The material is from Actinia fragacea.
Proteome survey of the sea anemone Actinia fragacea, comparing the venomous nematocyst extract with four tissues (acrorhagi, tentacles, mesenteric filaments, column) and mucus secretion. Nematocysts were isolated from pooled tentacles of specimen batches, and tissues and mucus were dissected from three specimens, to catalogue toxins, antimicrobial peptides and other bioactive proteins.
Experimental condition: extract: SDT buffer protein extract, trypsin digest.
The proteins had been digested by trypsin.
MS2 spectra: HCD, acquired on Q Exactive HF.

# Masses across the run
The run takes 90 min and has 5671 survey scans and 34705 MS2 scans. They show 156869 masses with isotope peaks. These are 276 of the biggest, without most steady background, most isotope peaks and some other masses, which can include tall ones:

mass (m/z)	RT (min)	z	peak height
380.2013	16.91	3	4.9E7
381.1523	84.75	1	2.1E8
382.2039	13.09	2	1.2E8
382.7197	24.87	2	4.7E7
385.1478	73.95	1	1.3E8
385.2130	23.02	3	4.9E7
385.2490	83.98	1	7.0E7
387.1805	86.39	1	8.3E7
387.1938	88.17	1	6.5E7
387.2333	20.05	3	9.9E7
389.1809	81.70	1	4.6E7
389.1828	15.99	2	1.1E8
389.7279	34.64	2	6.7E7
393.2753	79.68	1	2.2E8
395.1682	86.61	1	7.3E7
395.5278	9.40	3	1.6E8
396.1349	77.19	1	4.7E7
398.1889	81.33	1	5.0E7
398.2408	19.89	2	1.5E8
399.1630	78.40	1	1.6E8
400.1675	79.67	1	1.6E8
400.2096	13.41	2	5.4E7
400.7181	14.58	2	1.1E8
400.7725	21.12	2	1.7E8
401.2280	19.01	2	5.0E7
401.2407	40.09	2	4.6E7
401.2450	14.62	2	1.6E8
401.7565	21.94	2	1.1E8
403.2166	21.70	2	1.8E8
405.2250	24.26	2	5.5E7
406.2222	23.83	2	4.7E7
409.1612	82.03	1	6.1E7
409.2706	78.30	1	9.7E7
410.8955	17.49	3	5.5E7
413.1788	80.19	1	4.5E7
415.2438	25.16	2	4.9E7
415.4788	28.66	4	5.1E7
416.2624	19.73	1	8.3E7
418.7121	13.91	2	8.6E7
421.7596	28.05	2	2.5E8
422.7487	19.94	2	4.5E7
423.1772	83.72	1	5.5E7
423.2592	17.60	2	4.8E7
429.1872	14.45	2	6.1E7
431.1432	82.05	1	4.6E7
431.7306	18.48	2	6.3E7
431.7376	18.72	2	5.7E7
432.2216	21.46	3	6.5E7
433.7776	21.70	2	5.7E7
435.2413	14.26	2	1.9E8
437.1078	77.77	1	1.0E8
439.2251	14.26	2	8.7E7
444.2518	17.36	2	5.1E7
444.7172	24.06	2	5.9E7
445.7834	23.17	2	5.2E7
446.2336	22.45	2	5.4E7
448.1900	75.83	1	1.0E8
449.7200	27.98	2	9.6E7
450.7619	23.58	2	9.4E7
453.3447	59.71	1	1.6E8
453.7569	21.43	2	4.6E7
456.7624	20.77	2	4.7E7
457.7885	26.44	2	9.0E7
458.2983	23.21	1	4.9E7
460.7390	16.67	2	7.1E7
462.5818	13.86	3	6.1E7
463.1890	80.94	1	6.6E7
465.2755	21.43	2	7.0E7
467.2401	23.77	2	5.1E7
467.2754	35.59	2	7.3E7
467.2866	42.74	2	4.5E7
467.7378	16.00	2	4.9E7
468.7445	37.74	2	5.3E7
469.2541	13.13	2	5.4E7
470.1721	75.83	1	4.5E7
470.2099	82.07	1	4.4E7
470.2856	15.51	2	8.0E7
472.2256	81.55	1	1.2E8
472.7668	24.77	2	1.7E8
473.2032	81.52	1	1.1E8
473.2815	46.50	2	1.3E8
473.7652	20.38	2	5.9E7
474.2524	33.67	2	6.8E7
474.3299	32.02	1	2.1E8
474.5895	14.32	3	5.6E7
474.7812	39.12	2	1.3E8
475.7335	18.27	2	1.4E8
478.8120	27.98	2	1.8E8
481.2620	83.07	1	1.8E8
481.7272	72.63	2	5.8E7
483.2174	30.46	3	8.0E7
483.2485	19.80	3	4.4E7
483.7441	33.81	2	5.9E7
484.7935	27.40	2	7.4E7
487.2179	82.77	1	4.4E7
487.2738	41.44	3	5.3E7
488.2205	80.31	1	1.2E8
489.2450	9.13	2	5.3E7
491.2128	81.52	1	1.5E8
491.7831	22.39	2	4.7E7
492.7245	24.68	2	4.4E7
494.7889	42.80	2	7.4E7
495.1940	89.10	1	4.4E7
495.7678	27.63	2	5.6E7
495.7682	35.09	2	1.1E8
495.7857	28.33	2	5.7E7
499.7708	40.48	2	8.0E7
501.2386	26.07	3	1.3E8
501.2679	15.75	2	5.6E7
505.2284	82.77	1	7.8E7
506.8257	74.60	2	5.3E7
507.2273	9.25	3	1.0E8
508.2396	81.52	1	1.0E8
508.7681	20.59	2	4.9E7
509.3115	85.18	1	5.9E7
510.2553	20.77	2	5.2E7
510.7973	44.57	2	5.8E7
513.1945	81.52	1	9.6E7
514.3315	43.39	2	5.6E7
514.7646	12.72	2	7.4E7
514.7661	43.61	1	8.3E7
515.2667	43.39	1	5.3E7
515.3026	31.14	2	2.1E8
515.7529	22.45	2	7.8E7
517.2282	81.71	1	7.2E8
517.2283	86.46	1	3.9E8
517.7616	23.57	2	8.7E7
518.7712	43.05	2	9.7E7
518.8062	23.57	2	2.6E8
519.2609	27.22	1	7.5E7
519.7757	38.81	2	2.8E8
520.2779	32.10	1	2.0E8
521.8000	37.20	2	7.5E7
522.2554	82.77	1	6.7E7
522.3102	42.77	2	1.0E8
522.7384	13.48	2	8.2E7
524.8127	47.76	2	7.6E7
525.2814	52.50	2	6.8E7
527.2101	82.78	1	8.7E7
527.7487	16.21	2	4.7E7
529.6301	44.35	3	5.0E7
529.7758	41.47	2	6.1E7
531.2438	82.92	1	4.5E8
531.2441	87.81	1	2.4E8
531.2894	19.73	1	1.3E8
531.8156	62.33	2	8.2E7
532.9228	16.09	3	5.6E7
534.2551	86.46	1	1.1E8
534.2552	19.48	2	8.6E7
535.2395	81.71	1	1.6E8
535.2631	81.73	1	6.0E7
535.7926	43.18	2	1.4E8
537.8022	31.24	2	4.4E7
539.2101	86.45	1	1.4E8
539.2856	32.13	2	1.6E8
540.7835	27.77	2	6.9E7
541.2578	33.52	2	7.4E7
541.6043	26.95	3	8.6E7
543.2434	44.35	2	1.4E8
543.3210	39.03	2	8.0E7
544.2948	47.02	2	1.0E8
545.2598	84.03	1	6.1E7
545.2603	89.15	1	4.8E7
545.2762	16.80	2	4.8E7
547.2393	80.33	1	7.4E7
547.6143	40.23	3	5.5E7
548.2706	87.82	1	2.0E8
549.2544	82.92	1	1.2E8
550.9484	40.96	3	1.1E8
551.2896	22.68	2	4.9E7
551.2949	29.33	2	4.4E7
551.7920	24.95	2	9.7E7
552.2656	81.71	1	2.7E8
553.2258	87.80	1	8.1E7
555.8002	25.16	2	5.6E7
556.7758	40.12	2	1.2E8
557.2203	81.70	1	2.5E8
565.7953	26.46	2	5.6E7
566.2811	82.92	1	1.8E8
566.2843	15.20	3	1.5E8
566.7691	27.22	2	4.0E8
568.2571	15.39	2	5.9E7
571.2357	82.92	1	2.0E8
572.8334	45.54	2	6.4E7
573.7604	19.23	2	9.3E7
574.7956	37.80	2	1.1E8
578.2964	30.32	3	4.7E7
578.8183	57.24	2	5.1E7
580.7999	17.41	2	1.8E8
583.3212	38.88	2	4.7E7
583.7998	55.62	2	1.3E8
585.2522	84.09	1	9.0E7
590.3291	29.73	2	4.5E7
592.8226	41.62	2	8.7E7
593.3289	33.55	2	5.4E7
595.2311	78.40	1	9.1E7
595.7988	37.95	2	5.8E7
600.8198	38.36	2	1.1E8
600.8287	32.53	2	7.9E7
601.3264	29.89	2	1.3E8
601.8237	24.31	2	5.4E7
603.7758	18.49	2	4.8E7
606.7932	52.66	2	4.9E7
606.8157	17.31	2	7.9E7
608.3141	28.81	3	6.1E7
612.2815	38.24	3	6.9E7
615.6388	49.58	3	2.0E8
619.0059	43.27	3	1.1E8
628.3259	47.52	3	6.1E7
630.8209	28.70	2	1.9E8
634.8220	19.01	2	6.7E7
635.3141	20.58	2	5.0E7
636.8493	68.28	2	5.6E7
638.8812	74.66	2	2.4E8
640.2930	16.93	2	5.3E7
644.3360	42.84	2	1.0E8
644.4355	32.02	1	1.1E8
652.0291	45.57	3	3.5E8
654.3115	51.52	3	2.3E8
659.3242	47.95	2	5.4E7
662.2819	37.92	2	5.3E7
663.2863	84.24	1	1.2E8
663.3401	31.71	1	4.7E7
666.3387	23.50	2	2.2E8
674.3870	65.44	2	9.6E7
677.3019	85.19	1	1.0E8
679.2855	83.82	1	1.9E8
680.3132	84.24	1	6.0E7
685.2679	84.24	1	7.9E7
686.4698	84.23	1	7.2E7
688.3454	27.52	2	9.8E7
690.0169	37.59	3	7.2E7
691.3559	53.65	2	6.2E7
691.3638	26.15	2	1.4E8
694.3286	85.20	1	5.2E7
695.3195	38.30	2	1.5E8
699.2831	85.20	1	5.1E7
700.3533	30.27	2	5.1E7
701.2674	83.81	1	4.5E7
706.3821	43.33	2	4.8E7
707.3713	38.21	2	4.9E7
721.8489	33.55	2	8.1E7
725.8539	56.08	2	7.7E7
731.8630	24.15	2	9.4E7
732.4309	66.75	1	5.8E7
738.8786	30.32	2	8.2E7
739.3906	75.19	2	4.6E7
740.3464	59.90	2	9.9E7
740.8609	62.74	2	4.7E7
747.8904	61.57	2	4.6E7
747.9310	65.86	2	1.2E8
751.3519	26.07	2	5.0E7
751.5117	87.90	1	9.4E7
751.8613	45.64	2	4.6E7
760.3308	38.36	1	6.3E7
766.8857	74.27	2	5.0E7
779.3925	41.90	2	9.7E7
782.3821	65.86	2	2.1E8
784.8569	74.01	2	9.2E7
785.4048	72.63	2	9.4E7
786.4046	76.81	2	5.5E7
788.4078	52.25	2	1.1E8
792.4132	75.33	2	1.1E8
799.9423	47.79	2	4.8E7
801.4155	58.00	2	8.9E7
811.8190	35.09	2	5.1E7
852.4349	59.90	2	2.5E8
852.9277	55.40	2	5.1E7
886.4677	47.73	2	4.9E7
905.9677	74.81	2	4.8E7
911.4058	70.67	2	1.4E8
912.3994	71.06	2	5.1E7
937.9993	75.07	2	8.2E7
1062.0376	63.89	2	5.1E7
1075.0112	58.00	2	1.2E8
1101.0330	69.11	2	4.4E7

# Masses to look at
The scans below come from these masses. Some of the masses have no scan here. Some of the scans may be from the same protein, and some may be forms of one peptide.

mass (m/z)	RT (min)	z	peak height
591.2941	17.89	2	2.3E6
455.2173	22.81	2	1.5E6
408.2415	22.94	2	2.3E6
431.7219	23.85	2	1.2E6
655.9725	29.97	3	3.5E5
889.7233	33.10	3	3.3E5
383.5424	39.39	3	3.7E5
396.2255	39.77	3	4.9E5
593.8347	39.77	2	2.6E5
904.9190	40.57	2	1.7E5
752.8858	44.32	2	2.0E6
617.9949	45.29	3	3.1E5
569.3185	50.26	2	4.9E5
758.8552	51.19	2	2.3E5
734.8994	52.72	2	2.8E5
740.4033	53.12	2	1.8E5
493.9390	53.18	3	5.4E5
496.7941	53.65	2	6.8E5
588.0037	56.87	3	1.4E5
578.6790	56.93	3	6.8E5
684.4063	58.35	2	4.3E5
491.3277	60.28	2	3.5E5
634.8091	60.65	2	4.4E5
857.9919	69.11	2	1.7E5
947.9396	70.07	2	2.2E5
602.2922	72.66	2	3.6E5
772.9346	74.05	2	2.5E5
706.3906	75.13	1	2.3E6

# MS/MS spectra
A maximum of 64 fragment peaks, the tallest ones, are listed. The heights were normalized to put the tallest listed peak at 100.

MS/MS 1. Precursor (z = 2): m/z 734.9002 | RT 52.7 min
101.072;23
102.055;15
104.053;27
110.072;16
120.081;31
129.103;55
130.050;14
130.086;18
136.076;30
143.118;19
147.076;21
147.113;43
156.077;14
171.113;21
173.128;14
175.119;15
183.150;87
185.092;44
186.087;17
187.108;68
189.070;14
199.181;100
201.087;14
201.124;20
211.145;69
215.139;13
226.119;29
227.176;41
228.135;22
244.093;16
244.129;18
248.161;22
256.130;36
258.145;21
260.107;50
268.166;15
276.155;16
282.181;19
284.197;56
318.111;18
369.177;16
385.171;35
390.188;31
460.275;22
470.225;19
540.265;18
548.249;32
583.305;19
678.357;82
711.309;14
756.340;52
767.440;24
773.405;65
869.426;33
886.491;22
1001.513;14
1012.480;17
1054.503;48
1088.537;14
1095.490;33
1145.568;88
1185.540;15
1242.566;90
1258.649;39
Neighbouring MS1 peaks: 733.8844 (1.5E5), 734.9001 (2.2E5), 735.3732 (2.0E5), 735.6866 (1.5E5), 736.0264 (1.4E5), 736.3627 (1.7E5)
Fragment assignments:
- y1, 147.113
- y2, 276.155
- y4, 460.275
- y7, 773.405
- y8, 886.491
- y9, 1001.513
- y10, 1088.537
- y11, 1145.568
- y12, 1258.649
- y13++, 678.357
- b2, 211.145
- b6, 583.305
- y1-H2O, 129.103
- y1-NH3, 130.086
- y2-H2O, 258.145
- a2, 183.150
- int PLG, 268.166
- int PTDA, 385.171
- int PLGSD, 470.225
- immonium E, 102.055
Top hit: IPLGSDLPTDAIEK
Chance of being right: 0.99

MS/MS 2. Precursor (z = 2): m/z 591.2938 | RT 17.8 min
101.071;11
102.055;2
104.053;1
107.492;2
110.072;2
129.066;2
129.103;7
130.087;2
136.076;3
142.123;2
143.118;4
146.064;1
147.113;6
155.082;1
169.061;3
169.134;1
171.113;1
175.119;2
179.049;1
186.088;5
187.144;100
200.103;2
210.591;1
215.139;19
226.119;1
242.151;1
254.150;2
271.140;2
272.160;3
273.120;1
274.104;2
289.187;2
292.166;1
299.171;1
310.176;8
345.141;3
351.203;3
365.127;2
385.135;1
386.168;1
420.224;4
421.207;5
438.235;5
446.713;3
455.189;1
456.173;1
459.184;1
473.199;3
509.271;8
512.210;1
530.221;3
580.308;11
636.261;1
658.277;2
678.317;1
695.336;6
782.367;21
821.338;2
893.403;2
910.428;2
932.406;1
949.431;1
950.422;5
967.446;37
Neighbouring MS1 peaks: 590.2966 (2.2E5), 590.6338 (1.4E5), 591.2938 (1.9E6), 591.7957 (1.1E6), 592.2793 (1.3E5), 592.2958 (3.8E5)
Fragment assignments:
- y1, 147.113
- y2, 310.176
- y3, 438.235
- y4, 509.271
- y5, 580.308
- y6, 695.336
- y7, 782.367
- y8, 910.428
- y9, 967.446
- b2, 215.139
- b3, 272.160
- y1-H2O, 129.103
- y1-NH3, 130.087
- y2-H2O, 292.166
- y3-H2O, 420.224
- y3-NH3, 421.207
- y8-NH3, 893.403
- y8-H2O++, 446.713
- y9-H2O, 949.431
- y9-NH3, 950.422
- b3-H2O, 254.150
- a2, 187.144
- int LG-CO, 143.118
- int LG, 171.113
- int GQ, 186.088
- int AQ, 200.103
- int AAQ, 271.140
- int GQS, 273.120
- int SDA, 274.104
- int LGQ, 299.171
- int SDAA, 345.141
- int DAAQ, 386.168
- immonium Q, 101.071
- immonium Y, 136.076
Top hit: TLGQSDAAQYK
Chance of being right: 0.99

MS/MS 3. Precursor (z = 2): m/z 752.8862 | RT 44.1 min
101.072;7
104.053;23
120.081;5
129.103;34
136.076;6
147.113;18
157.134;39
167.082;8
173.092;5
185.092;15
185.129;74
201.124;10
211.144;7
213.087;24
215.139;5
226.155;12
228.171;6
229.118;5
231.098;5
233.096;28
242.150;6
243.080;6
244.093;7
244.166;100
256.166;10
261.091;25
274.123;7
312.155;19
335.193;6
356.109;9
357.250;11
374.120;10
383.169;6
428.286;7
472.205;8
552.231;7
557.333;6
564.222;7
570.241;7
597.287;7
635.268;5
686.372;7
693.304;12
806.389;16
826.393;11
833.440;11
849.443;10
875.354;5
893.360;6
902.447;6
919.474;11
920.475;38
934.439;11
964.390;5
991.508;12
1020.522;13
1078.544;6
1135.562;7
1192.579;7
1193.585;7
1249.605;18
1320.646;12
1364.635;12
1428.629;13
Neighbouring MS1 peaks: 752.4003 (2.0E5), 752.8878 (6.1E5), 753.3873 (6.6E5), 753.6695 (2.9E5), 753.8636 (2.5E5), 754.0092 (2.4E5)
Fragment assignments:
- y1, 147.113
- y2, 244.166
- y3, 357.250
- y4, 428.286
- y5, 557.333
- y6, 686.372
- y7, 833.440
- y8, 920.475
- y9, 991.508
- y10, 1078.544
- y11, 1135.562
- y12, 1192.579
- y13, 1249.605
- y14, 1320.646
- b2, 185.129
- b3, 256.166
- y1-H2O, 129.103
- y2-H2O, 226.155
- a2, 157.134
- a3, 228.171
- int IP, 211.144
- immonium F, 120.081
- y12 isotope, 1193.585
Top hit: LAAGGGSASFEEAIPK
Chance of being right: 0.99

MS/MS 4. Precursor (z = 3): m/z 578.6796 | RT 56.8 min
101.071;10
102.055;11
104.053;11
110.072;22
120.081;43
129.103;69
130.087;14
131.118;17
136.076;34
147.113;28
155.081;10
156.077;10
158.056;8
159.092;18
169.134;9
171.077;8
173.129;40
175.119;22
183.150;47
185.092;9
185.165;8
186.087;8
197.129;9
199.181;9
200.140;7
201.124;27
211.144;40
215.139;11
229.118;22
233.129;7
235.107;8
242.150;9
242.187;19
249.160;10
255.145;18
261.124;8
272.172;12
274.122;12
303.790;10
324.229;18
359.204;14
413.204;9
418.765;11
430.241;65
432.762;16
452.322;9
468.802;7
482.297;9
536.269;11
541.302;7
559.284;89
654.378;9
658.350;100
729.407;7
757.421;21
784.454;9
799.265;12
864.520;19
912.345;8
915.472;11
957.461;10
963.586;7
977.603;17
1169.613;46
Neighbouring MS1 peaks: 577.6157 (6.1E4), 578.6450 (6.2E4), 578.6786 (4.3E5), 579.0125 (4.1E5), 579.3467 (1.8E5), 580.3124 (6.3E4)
Fragment assignments:
- y1, 175.119
- y2, 272.172
- y3, 359.204
- y4, 430.241
- y5, 559.284
- y6, 658.350
- y7, 757.421
- y11, 1169.613
- b2, 211.144
- b8, 864.520
- b8++, 432.762
- b9, 977.603
- y2-NH3, 255.145
- a2, 183.150
- int PV-CO, 169.134
- int PS, 185.092
- int PV, 197.129
- int DL-CO, 201.124
- int DL, 229.118
- int PSDL, 413.204
- int PVLK[Methyl], 452.322
- immonium E, 102.055
Top hit: IPVLK[Methyl]PSDLVVEASPR
Chance of being right: 0.50
Runners-up: IPVLKPSD[Methyl]LVVEASPR, probability 0.20
Same sequence; the site is what is uncertain.

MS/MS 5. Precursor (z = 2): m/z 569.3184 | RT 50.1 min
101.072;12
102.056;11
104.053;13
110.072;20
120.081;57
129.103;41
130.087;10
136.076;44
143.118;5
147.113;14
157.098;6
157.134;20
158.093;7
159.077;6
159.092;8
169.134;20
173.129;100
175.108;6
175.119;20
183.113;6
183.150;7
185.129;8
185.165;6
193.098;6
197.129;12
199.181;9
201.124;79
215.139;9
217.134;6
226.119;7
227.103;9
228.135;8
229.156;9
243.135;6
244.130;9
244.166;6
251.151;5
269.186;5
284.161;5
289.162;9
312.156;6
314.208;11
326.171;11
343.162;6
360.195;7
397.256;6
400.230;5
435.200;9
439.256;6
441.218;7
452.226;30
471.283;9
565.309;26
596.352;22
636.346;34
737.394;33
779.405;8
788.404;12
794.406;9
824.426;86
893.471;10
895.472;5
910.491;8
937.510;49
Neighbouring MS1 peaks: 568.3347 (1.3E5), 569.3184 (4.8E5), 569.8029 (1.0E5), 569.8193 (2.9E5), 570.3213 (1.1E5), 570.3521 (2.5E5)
Fragment assignments:
- y1, 175.119
- y3, 289.162
- y4, 452.226
- y5, 565.309
- y6, 636.346
- y7, 737.394
- y8, 824.426
- y9, 937.510
- b2, 201.124
- b3, 314.208
- y1-NH3, 158.093
- y4-NH3, 435.200
- y7-H2O++, 360.195
- b2-H2O, 183.113
- a2, 173.129
- int AI-CO, 157.134
- int AI, 185.129
- immonium Y, 136.076
Top hit: SLLSTAIYGGR
Chance of being right: 0.99

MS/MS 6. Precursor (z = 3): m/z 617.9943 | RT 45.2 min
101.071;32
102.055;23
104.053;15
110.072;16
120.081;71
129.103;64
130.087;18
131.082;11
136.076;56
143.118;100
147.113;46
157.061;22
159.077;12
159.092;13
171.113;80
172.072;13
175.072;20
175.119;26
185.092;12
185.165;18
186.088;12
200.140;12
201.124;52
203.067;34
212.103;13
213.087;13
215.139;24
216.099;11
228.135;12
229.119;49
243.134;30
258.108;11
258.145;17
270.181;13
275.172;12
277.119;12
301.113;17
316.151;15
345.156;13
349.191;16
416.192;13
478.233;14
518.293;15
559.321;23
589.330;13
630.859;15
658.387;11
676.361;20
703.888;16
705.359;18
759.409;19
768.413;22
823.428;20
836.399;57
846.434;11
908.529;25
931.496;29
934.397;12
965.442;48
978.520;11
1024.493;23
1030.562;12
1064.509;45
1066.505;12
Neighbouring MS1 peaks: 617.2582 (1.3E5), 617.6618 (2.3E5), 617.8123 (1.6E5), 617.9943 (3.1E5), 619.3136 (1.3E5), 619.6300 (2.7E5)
Fragment assignments:
- y1, 147.113
- y2, 275.172
- y6, 658.387
- y8, 908.529
- y12++, 703.888
- y13++, 768.413
- b2, 203.067
- b3, 316.151
- y1-H2O, 129.103
- y1-NH3, 130.087
- y2-NH3, 258.145
- y11-NH3++, 630.859
- y13-H2O++, 759.409
- a2, 175.072
- immonium Q, 101.071
- immonium E, 102.055
- immonium H, 110.072
Top hit: SDLEEQQLHLNVGLQK picked at isotope +1
Chance of being right: 0.90

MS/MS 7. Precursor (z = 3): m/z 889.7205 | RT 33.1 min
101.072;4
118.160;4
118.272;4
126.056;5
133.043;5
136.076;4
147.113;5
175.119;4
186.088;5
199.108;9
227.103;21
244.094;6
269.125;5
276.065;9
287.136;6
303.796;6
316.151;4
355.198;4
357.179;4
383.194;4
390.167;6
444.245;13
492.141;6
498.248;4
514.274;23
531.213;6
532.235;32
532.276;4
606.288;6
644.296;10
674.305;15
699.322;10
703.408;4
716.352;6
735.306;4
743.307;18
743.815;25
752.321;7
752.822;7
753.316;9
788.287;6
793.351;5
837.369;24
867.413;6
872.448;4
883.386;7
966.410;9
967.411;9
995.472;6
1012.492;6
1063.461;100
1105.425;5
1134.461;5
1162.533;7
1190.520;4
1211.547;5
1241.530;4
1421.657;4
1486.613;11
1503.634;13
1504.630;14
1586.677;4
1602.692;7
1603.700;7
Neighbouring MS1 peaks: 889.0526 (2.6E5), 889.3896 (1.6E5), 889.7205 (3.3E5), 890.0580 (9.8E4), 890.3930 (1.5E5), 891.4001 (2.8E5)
Fragment assignments:
- y1, 175.119
- y5, 514.274
- y6, 674.305
- y7, 837.369
- y8, 966.410
- y9, 1063.461
- y9++, 532.235
- y10, 1162.533
- b2, 186.088
- b3, 287.136
- b6, 716.352
- b9, 1012.492
- b13, 1503.634
- b13++, 752.321
- b14, 1602.692
- b3-H2O, 269.125
- b4-NH3, 383.194
- b6-NH3, 699.322
- b8-NH3, 867.413
- b9-NH3, 995.472
- b11-NH3, 1211.547
- b13-NH3, 1486.613
- a1, 101.072
- prec-NH3+++, 883.386
- int PE-CO, 199.108
- int PE, 227.103
- int DC[Carbamidomethyl], 276.065
- int PEY, 390.167
- int TDC[Carbamidomethyl]D, 492.141
- immonium C(cam), 133.043
- immonium Y, 136.076
- b13++ isotope, 752.822
- y8 isotope, 967.411
- b13 isotope, 1504.630
- b14 isotope, 1603.700
Top hit: QGTLC[Carbamidomethyl]RPAQTDC[Carbamidomethyl]DVPEYC[Carbamidomethyl]PGNAR picked at isotope +2
Chance of being right: 0.45
Runners-up: QGTLC[Carbamidomethyl]RPAETDC[Carbamidomethyl]DVPEYC[Carbamidomethyl]PGNAR picked at isotope +1, probability 0.40
More than one peptide fits the precursor and some of the fragments.

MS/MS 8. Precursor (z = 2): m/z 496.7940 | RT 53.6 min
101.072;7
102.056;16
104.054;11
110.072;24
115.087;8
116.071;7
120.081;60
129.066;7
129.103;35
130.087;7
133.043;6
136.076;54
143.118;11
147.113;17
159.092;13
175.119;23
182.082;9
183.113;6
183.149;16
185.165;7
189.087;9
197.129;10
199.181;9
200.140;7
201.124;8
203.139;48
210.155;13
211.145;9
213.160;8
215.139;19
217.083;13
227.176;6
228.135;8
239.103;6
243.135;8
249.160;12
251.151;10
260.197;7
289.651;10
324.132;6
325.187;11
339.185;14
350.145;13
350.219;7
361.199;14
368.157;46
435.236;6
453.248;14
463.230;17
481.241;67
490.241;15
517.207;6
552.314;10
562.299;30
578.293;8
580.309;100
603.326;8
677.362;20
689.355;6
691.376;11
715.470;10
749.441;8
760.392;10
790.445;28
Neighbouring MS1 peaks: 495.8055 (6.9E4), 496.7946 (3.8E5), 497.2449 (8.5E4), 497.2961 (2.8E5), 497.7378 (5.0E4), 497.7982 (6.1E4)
Fragment assignments:
- y2, 203.139
- b3, 368.157
- b4, 481.241
- b5, 580.309
- b6, 677.362
- b6++, 339.185
- b7, 790.445
- b3-H2O, 350.145
- b4-H2O, 463.230
- b5-H2O, 562.299
- a1, 102.056
- a4, 453.248
- a5, 552.314
- int PI-CO, 183.149
- int LV-CO, 185.165
- int VP, 197.129
- int IL-CO, 199.181
- int PI, 211.145
- int LV, 213.160
- int IL, 227.176
- int HL, 251.151
- int HLV, 350.219
- immonium H, 110.072
Top hit: ETHLVPILA
Chance of being right: 0.98

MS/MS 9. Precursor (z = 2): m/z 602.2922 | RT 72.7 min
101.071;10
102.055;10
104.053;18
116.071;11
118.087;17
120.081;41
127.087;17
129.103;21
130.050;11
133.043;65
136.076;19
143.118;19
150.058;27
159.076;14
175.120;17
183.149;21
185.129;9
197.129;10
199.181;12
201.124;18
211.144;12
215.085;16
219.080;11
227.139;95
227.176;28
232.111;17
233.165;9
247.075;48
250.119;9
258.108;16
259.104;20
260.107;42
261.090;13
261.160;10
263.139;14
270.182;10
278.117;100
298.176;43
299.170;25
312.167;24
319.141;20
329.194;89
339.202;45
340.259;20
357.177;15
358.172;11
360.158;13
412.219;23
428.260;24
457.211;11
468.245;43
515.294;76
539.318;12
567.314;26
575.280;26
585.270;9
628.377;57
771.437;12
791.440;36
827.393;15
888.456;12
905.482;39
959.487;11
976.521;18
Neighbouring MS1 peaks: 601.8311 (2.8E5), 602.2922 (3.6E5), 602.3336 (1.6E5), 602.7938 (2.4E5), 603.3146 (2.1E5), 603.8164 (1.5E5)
Fragment assignments:
- y1, 118.087
- y2, 278.117
- b2, 247.075
- b3, 360.158
- b4, 457.211
- b7, 827.393
- y2-H2O, 260.107
- a2, 219.080
- immonium Q, 101.071
- immonium E, 102.055
- immonium M, 104.053
- immonium C(cam), 133.043
Top hit: MDIPLQEVC[Carbamidomethyl]V
Chance of being right: 0.90

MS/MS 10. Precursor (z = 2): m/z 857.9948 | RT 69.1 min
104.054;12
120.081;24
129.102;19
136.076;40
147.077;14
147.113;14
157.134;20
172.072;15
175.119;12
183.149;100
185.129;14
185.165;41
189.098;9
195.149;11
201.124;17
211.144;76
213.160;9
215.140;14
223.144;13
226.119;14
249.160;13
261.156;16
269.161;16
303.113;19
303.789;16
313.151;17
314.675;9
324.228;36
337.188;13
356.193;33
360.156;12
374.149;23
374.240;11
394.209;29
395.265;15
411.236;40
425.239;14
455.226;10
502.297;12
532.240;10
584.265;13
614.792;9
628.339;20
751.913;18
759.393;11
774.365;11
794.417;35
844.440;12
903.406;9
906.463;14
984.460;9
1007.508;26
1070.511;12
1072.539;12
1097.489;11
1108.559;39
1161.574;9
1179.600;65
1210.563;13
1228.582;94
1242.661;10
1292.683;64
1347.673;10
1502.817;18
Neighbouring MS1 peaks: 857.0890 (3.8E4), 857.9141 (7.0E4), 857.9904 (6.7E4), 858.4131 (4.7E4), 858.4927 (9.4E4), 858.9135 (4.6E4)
Fragment assignments:
- y1, 147.113
- y2, 261.156
- y3, 374.240
- y4, 502.297
- y6, 759.393
- y7, 906.463
- y8, 1007.508
- y9, 1108.559
- y10, 1179.600
- y11, 1292.683
- y13, 1502.817
- y13++, 751.913
- b2, 213.160
- y1-H2O, 129.102
- y10-H2O, 1161.574
- b2-H2O, 195.149
- a2, 185.165
- int PIL, 324.228
- int QLN, 356.193
- int PILA, 395.265
- immonium F, 120.081
Top hit: LVPILATTFQEQLNK
Chance of being right: 0.99

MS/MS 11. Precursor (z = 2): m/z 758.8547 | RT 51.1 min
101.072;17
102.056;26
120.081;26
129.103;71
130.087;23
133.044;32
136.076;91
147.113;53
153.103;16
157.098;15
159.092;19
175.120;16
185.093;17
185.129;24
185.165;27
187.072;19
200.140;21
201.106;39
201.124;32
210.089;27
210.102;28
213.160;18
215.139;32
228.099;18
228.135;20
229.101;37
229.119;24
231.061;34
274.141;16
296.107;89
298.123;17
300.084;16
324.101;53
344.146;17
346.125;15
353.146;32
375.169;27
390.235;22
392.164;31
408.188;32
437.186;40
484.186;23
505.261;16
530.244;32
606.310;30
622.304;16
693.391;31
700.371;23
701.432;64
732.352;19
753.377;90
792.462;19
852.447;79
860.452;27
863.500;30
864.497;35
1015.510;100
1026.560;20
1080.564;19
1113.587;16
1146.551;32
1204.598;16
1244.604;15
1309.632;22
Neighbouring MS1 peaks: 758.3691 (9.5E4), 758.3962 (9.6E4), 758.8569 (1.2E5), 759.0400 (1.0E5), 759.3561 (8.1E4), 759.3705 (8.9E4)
Fragment assignments:
- y1, 147.113
- y4, 390.235
- y5, 505.261
- y6, 606.310
- y7, 753.377
- y8, 852.447
- y9, 1015.510
- y10, 1146.551
- y11++, 622.304
- b2, 187.072
- y1-H2O, 129.103
- y1-NH3, 130.087
- y2-H2O, 200.140
- y2-NH3, 201.124
- b4-H2O, 353.146
- b5-H2O, 484.186
- a1, 102.056
- int PMY, 392.164
- immonium F, 120.081
- immonium Y, 136.076
Top hit: EGSPMYVFTDATAK
Chance of being right: 0.99

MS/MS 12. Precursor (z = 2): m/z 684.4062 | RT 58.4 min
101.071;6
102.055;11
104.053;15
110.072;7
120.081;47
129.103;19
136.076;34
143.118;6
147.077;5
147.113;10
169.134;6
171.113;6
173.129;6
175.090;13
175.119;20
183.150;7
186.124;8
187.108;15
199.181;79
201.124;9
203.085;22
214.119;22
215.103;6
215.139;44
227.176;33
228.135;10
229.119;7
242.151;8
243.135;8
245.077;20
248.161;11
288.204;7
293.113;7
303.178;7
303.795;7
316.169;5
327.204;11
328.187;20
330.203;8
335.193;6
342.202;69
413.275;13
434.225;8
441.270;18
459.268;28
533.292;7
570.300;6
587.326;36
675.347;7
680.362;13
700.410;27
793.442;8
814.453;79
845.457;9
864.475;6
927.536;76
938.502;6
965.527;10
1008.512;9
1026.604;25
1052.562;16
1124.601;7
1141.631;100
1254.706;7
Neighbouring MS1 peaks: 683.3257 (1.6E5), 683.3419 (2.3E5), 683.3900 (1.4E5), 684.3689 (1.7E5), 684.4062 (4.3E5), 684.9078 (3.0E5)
Fragment assignments:
- y1, 175.119
- y2, 303.178
- y4, 459.268
- y5, 587.326
- y6, 700.410
- y7, 814.453
- y8, 927.536
- y9, 1026.604
- y10, 1141.631
- y11, 1254.706
- b2, 227.176
- b3, 342.202
- b4, 441.270
- y5-NH3, 570.300
- y10-NH3, 1124.601
- a2, 199.181
- a4, 413.275
- int DV-CO, 187.108
- int ID-CO, 201.124
- int DV, 215.103
- int LN, 228.135
- int ID, 229.119
- int IQ, 242.151
- int VLN, 327.204
- int IDV, 328.187
- immonium Q, 101.071
Top hit: IIDVLNIQGVQR
Chance of being right: 0.99

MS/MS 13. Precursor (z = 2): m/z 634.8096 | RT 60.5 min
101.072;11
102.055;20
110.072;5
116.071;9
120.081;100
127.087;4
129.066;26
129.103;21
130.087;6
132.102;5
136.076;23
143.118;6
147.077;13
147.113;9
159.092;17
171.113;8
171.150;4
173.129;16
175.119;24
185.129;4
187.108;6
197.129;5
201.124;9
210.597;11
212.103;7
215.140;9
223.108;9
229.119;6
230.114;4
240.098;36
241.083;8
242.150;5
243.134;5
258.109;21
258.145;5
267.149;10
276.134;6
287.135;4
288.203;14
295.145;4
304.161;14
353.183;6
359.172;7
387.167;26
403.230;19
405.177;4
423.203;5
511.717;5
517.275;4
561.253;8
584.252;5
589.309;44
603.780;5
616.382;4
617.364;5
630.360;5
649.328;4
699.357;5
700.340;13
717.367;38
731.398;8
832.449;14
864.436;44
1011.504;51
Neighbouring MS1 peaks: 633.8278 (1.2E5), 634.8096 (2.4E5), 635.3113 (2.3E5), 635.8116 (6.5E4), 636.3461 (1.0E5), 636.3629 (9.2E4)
Fragment assignments:
- y1, 175.119
- y2, 304.161
- y3, 403.230
- y4, 589.309
- y5, 717.367
- y6, 864.436
- y7, 1011.504
- b2, 258.109
- b3, 405.177
- y2-NH3, 287.135
- y5-H2O, 699.357
- y5-NH3, 700.340
- b2-H2O, 240.098
- b2-NH3, 241.083
- b3-H2O, 387.167
- a1, 102.055
- a2, 230.114
- int VE-CO, 201.124
- int VE, 229.119
- int FF-CO, 267.149
- int QF, 276.134
- int FF, 295.145
- int QFF, 423.203
- immonium Q, 101.072
- immonium F, 120.081
- immonium W, 159.092
Top hit: EQFFQWVER
Chance of being right: 0.99

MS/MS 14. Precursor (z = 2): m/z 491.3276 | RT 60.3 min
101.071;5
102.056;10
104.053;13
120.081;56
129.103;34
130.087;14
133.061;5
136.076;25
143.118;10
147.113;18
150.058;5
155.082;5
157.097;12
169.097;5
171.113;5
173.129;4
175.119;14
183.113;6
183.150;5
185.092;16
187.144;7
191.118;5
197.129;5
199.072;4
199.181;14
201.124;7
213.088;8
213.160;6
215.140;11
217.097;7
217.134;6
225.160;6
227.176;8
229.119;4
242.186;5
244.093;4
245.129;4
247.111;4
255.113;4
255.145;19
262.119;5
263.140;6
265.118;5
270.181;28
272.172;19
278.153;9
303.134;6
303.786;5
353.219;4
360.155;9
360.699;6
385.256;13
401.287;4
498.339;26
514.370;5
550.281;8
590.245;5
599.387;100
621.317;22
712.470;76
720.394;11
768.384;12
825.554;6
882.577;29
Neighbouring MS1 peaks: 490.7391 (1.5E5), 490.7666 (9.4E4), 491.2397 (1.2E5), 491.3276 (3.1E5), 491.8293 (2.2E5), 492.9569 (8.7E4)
Fragment assignments:
- y1, 175.119
- y2, 272.172
- y3, 385.256
- y4, 498.339
- y5, 599.387
- y6, 712.470
- y7, 825.554
- y8, 882.577
- b2, 157.097
- b3, 270.181
- y2-NH3, 255.145
- a2, 129.103
- a3, 242.186
- int GI-CO, 143.118
- int GI, 171.113
- int IT-CO, 187.144
- int IT-H2O, 197.129
- int II-CO, 199.181
- int IT, 215.140
- int II, 227.176
Top hit: VGIITLLPR
Chance of being right: 0.99

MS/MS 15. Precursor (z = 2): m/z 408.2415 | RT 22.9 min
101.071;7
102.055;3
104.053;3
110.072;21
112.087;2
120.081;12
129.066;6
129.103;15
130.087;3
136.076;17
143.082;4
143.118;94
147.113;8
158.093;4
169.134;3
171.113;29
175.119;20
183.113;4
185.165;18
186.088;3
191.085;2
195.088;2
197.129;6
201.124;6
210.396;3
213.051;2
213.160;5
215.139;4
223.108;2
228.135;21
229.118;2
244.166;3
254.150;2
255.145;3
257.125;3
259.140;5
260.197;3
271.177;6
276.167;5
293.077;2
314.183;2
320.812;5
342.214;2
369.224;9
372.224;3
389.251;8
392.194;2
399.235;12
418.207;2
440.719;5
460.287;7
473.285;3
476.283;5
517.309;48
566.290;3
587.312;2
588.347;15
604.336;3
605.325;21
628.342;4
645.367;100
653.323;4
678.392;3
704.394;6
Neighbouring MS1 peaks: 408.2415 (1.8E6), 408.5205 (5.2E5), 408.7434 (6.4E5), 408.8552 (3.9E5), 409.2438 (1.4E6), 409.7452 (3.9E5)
Fragment assignments:
- y1, 175.119
- y2, 276.167
- y3, 389.251
- y4, 517.309
- y5, 588.347
- b2, 228.135
- y1-NH3, 158.093
- y2-NH3, 259.140
- y3-NH3, 372.224
- a1, 101.071
- a3, 271.177
- prec-H2O++, 399.235
- immonium R-NH3, 112.087
Top hit: QVAQITR
Chance of being right: 0.80

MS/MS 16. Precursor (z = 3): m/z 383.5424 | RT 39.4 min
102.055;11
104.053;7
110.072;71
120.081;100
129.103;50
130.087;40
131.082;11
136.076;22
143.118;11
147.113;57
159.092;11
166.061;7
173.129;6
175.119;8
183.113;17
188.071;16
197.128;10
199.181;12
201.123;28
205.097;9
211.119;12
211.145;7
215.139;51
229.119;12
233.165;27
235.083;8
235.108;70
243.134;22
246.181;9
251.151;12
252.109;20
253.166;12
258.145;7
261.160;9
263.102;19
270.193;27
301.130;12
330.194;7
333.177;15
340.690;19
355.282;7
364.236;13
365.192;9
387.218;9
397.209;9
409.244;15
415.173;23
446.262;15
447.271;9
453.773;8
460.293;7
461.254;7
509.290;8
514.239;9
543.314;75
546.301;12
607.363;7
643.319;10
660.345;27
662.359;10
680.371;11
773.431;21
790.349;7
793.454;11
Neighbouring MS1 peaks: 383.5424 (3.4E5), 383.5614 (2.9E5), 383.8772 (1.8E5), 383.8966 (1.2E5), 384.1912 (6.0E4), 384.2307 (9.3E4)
Fragment assignments:
- y1, 147.113
- y2, 246.181
- y3, 409.244
- y4, 546.301
- y5, 660.345
- y6, 773.431
- y6++, 387.218
- b2, 229.119
- y1-H2O, 129.103
- y1-NH3, 130.087
- y5-NH3, 643.319
- a2, 201.123
- int INH, 365.192
- int NHY, 415.173
- int NHYV, 514.239
- immonium H, 110.072
- immonium F, 120.081
- immonium Y, 136.076
Top hit: LDFINHYVK
Chance of being right: 0.99

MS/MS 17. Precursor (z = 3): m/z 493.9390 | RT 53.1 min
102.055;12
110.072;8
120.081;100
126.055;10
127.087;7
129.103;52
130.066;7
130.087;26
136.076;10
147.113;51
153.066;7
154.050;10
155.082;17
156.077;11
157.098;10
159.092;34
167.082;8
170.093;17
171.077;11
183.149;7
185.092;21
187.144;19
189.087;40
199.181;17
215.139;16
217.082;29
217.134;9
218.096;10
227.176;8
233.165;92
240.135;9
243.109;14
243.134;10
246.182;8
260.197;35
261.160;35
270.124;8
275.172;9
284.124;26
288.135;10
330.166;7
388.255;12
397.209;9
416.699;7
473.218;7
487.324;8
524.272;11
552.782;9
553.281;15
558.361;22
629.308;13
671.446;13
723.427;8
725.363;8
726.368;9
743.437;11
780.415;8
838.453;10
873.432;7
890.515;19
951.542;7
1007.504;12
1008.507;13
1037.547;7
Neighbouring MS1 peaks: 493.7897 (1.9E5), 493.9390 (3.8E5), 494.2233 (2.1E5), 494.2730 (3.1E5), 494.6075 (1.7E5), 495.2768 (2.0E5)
Fragment assignments:
- y1, 147.113
- y2, 260.197
- y6, 780.415
- y8, 1037.547
- b2, 217.082
- b3, 330.166
- y1-H2O, 129.103
- y1-NH3, 130.087
- a2, 189.087
- immonium E, 102.055
- immonium Y, 136.076
Top hit: SELLQ[Deamidated]KLEYDIK
Chance of being right: 0.90
Runners-up: SELLQKLEYDIK picked at isotope +1, probability 0.05
Either deamidation, or the instrument picked a heavier isotope.

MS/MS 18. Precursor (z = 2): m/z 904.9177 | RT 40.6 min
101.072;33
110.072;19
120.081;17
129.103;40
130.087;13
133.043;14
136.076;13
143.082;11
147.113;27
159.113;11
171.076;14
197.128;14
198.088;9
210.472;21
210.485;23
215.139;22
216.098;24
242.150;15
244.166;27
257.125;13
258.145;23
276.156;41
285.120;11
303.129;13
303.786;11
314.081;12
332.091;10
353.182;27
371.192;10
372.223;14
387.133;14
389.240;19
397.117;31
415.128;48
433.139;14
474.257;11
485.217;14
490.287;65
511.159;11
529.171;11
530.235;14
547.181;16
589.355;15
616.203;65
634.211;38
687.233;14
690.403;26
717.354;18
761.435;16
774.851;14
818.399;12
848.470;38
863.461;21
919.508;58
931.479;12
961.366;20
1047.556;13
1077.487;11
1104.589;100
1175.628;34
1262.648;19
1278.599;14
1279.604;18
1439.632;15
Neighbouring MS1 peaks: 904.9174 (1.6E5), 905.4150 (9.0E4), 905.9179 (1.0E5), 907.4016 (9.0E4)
Fragment assignments:
- y1, 147.113
- y2, 276.156
- y3, 389.240
- y4, 490.287
- y5, 589.355
- y6, 690.403
- y7, 761.435
- y8, 848.470
- y9, 919.508
- y10, 1047.556
- y11, 1104.589
- y12, 1175.628
- y13, 1262.648
- b3, 332.091
- b4, 433.139
- b5, 547.181
- b6, 634.211
- b10, 961.366
- y1-H2O, 129.103
- y1-NH3, 130.087
- y2-H2O, 258.145
- b3-H2O, 314.081
- b4-H2O, 415.128
- b5-H2O, 529.171
- b6-H2O, 616.203
- b7-H2O, 687.233
- int TI-H2O, 197.128
- int TN-H2O, 198.088
- int TI, 215.139
- int TN, 216.098
- int AGQ, 257.125
- int STN-H2O, 285.120
- int STN, 303.129
- immonium Q, 101.072
Top hit: C[Pyro-carbamidomethyl]TSTNSAGQASATVTIEK
Chance of being right: 0.70

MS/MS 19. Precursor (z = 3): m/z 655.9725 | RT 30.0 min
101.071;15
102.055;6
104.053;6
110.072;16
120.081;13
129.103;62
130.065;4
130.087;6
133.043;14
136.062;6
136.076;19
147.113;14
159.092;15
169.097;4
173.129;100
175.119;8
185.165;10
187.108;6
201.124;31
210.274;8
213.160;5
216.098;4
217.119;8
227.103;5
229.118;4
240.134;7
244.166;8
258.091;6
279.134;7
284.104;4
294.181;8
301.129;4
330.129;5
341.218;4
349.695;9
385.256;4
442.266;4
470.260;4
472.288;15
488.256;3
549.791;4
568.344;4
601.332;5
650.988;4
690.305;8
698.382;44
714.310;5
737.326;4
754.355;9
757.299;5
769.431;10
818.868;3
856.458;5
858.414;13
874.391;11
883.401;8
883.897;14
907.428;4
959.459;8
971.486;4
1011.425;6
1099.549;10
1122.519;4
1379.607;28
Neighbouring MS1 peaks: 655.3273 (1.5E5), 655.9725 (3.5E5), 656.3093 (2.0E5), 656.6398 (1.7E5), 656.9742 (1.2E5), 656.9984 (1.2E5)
Fragment assignments:
- y1, 175.119
- y3, 385.256
- y4, 472.288
- y5, 601.332
- y6, 698.382
- y6++, 349.695
- y7, 858.414
- y8, 959.459
- y9, 1122.519
- y11, 1379.607
- y11++, 690.305
- y12++, 754.355
- y13++, 818.868
- y14++, 883.401
- b2, 201.124
- y14-H2O++, 874.391
- a2, 173.129
- int PE, 227.103
- int VE, 229.118
- int PC[Carbamidomethyl], 258.091
- immonium E, 102.055
- immonium C(cam), 133.043
- immonium Y, 136.076
- y14++ isotope, 883.897
Top hit: TVEEKPC[Carbamidomethyl]YTC[Carbamidomethyl]PESPIR
Chance of being right: 0.99

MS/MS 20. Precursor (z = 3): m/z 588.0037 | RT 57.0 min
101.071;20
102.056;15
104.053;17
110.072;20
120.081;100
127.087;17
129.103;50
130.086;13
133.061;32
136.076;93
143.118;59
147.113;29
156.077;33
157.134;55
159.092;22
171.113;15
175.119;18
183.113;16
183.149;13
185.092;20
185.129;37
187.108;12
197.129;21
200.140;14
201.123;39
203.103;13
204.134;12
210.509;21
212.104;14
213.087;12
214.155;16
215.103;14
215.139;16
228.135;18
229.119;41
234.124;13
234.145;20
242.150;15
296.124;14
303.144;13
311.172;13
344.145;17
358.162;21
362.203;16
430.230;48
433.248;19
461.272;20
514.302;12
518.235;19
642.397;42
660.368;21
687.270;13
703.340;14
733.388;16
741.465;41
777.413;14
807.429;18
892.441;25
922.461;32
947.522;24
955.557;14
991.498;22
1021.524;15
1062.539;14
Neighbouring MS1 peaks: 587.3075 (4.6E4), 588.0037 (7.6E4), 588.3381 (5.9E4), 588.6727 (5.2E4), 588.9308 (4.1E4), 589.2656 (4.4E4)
Fragment assignments:
- y1, 147.113
- y2, 234.145
- y3, 362.203
- y4, 461.272
- y6, 660.368
- y7, 807.429
- y8, 922.461
- y9, 1021.524
- b6, 642.397
- b7, 741.465
- b9, 955.557
- y1-H2O, 129.103
- y1-NH3, 130.086
- immonium Q, 101.071
- immonium F, 120.081
Top hit: KVFGPIVVDFAQVQSK
Chance of being right: 0.99

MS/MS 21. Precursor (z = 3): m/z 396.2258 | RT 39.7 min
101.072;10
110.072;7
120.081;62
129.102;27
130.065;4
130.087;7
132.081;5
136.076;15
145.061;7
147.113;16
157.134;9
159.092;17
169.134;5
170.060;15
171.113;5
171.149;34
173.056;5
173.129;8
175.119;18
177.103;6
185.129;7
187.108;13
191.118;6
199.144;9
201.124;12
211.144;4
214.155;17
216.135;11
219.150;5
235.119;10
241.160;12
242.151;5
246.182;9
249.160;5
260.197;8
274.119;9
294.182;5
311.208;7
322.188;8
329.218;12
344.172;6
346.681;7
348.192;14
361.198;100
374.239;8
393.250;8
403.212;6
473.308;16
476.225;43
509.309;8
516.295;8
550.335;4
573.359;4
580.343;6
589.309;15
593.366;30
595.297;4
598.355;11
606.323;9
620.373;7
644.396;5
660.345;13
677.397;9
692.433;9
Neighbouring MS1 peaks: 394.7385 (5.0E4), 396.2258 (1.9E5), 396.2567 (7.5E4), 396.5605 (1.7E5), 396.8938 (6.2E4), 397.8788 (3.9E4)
Fragment assignments:
- y1, 175.119
- y2, 361.198
- y3, 476.225
- y4, 589.309
- y5, 660.345
- b2, 216.135
- b3, 329.218
- b6, 598.355
- y2-NH3, 344.172
- b3-H2O, 311.208
- b5-H2O, 509.309
- b6-H2O, 580.343
- immonium W, 159.092
Top hit: SKLPTALDWR
Chance of being right: 0.99

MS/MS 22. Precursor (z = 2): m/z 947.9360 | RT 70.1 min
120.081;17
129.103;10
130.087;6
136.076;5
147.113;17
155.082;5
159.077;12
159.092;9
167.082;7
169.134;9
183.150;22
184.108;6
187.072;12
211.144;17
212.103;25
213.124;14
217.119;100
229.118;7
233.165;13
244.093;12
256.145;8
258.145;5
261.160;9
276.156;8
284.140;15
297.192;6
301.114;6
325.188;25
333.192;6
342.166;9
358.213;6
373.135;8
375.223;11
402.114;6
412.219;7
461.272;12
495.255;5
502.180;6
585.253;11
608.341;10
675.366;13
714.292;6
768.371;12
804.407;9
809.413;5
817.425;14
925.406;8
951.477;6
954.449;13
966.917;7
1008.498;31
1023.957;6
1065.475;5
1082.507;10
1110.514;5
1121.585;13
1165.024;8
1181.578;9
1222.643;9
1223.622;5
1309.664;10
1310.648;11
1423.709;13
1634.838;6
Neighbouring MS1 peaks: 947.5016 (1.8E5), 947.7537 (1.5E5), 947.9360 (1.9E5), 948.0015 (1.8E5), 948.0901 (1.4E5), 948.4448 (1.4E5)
Fragment assignments:
- y1, 147.113
- y4, 461.272
- y5, 608.341
- y6, 768.371
- y7, 954.449
- y8, 1082.507
- y9, 1181.578
- b2, 213.124
- b3, 342.166
- b5, 585.253
- b6, 714.292
- y1-H2O, 129.103
- y1-NH3, 130.087
- y8-NH3, 1065.475
- int ENE, 373.135
- int ENEE, 502.180
- immonium F, 120.081
- immonium W, 159.092
Top hit: [Acetyl]-AVENEEVQWC[Carbamidomethyl]FSQVK
Chance of being right: 0.99

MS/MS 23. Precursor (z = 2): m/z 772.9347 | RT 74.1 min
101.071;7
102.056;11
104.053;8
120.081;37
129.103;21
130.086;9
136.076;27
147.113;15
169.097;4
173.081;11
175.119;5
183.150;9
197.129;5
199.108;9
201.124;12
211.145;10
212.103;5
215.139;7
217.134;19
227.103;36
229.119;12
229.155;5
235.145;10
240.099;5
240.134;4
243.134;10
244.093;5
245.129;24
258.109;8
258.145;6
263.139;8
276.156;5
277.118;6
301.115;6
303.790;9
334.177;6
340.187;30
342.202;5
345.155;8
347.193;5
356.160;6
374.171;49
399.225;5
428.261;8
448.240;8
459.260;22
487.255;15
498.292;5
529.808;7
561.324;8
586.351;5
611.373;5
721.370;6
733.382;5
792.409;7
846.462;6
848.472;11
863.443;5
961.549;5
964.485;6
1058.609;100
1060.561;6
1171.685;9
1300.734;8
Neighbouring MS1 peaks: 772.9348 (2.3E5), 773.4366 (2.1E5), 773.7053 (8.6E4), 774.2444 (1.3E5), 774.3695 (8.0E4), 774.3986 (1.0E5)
Fragment assignments:
- y1, 147.113
- y2, 276.156
- y3, 347.193
- y4, 448.240
- y5, 561.324
- y8, 848.472
- y9, 961.549
- y10, 1058.609
- y10++, 529.808
- y11, 1171.685
- y11++, 586.351
- y12, 1300.734
- b2, 245.129
- b3, 374.171
- b4, 487.255
- y1-H2O, 129.103
- y1-NH3, 130.086
- y2-H2O, 258.145
- b3-H2O, 356.160
- a2, 217.134
- a4, 459.260
- int LP-CO, 183.150
- int LT-H2O, 197.129
- int PE-CO, 199.108
- int LS, 201.124
- int LP, 211.145
- int LT, 215.139
- int PE, 227.103
- int EL, 243.134
- int PEL, 340.187
- int PLST, 399.225
- int PLSTV, 498.292
- int PLSTVL, 611.373
- immonium E, 102.056
- immonium F, 120.081
Top hit: FPELPLSTVLTAEK
Chance of being right: 0.99

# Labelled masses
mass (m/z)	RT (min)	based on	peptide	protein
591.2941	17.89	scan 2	TLGQSDAAQYK	Fasciclin-2-like isoform X1 (A0A6P8ILU3)
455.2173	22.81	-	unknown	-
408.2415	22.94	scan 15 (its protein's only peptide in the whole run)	QVAQITR (uncertain)	DNA 5'-3' helicase (A0A6P8HZJ2), if the peptide is right (rests on one peptide)
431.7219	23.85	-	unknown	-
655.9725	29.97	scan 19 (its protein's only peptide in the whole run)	TVEEKPC[Carbamidomethyl]YTC[Carbamidomethyl]PESPIR	Uncharacterized protein LOC116286609 (A0A6P8H8E7) (rests on one peptide)
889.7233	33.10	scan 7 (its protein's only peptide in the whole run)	QGTLC[Carbamidomethyl]RPAQTDC[Carbamidomethyl]DVPEYC[Carbamidomethyl]PGNAR picked at isotope +2 (only a guess)	Uncharacterized protein LOC116286609 (A0A6P8H8E7), if the peptide is right (rests on one peptide)
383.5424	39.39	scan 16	LDFINHYVK	Dynein heavy chain, cytoplasmic (A0A6P8I8B9)
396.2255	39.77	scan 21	SKLPTALDWR	cathepsin X (A0A6P8I3A7)
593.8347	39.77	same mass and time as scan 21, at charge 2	SKLPTALDWR	cathepsin X (A0A6P8I3A7)
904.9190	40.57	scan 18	C[Pyro-carbamidomethyl]TSTNSAGQASATVTIEK (uncertain)	Fasciclin-2-like isoform X1 (A0A6P8ILU3), if the peptide is right
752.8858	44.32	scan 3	LAAGGGSASFEEAIPK	Aspartyl aminopeptidase (A0A6P8HRV8)
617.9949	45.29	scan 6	SDLEEQQLHLNVGLQK picked at isotope +1	Dynein heavy chain, cytoplasmic (A0A6P8I8B9)
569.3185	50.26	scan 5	SLLSTAIYGGR	Dynein heavy chain, cytoplasmic (A0A6P8I8B9)
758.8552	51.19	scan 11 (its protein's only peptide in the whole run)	EGSPMYVFTDATAK	von Willebrand factor A domain-containing protein 7-like (A0A6P8J0W6) (rests on one peptide)
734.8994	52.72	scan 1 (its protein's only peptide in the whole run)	IPLGSDLPTDAIEK	Uncharacterized protein LOC116299562 (A0A6P8IA97) (rests on one peptide)
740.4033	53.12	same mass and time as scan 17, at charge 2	SELLQ[Deamidated]KLEYDIK	Fasciclin-2-like isoform X1 (A0A6P8ILU3)
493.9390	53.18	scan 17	SELLQ[Deamidated]KLEYDIK	Fasciclin-2-like isoform X1 (A0A6P8ILU3)
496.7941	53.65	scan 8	ETHLVPILA	Aspartyl aminopeptidase (A0A6P8HRV8)
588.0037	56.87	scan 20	KVFGPIVVDFAQVQSK	Dynein heavy chain, cytoplasmic (A0A6P8I8B9)
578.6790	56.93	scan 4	IPVLK[Methyl]PSDLVVEASPR (uncertain)	Serine/threonine-protein phosphatase 2A 55 kDa regulatory subunit B (A0A6P8I6U5), if the peptide is right
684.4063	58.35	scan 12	IIDVLNIQGVQR	Dynein heavy chain, cytoplasmic (A0A6P8I8B9)
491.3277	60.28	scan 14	VGIITLLPR	Dynein heavy chain, cytoplasmic (A0A6P8I8B9)
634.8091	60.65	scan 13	EQFFQWVER	Dynein heavy chain, cytoplasmic (A0A6P8I8B9)
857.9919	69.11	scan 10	LVPILATTFQEQLNK	Aspartyl aminopeptidase (A0A6P8HRV8)
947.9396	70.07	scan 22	[Acetyl]-AVENEEVQWC[Carbamidomethyl]FSQVK	Serine/threonine-protein phosphatase 2A 55 kDa regulatory subunit B (A0A6P8I6U5)
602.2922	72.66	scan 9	MDIPLQEVC[Carbamidomethyl]V	Aspartyl aminopeptidase (A0A6P8HRV8)
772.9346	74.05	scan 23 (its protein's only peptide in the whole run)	FPELPLSTVLTAEK	Uncharacterized protein LOC116307054 (A0A6P8J7C7) (rests on one peptide)
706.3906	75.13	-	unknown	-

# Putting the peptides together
- Scans 2 and 17: 2 peptides of Fasciclin-2-like isoform X1 (LOC116302270, A0A6P8ILU3, Actinia tenebrosa). These scans cover residues 280-290 and 653-664 of its 831 residues. Scan 18 may belong here too.
- Scans 3, 8, 9 and 10: 4 peptides of Aspartyl aminopeptidase (LOC116295452, A0A6P8HRV8, Actinia tenebrosa). These scans cover residues 179-196, 328-343 and 402-411 of its 479 residues.
- Scans 5, 6, 12, 13, 14, 16 and 20: 7 peptides of Dynein heavy chain, cytoplasmic (LOC116299720, A0A6P8I8B9, Actinia tenebrosa). These scans cover residues 992-1000, 1102-1117, 1590-1601, 3171-3179, 3186-3201, 4239-4249 and 4298-4306 of its 4667 residues.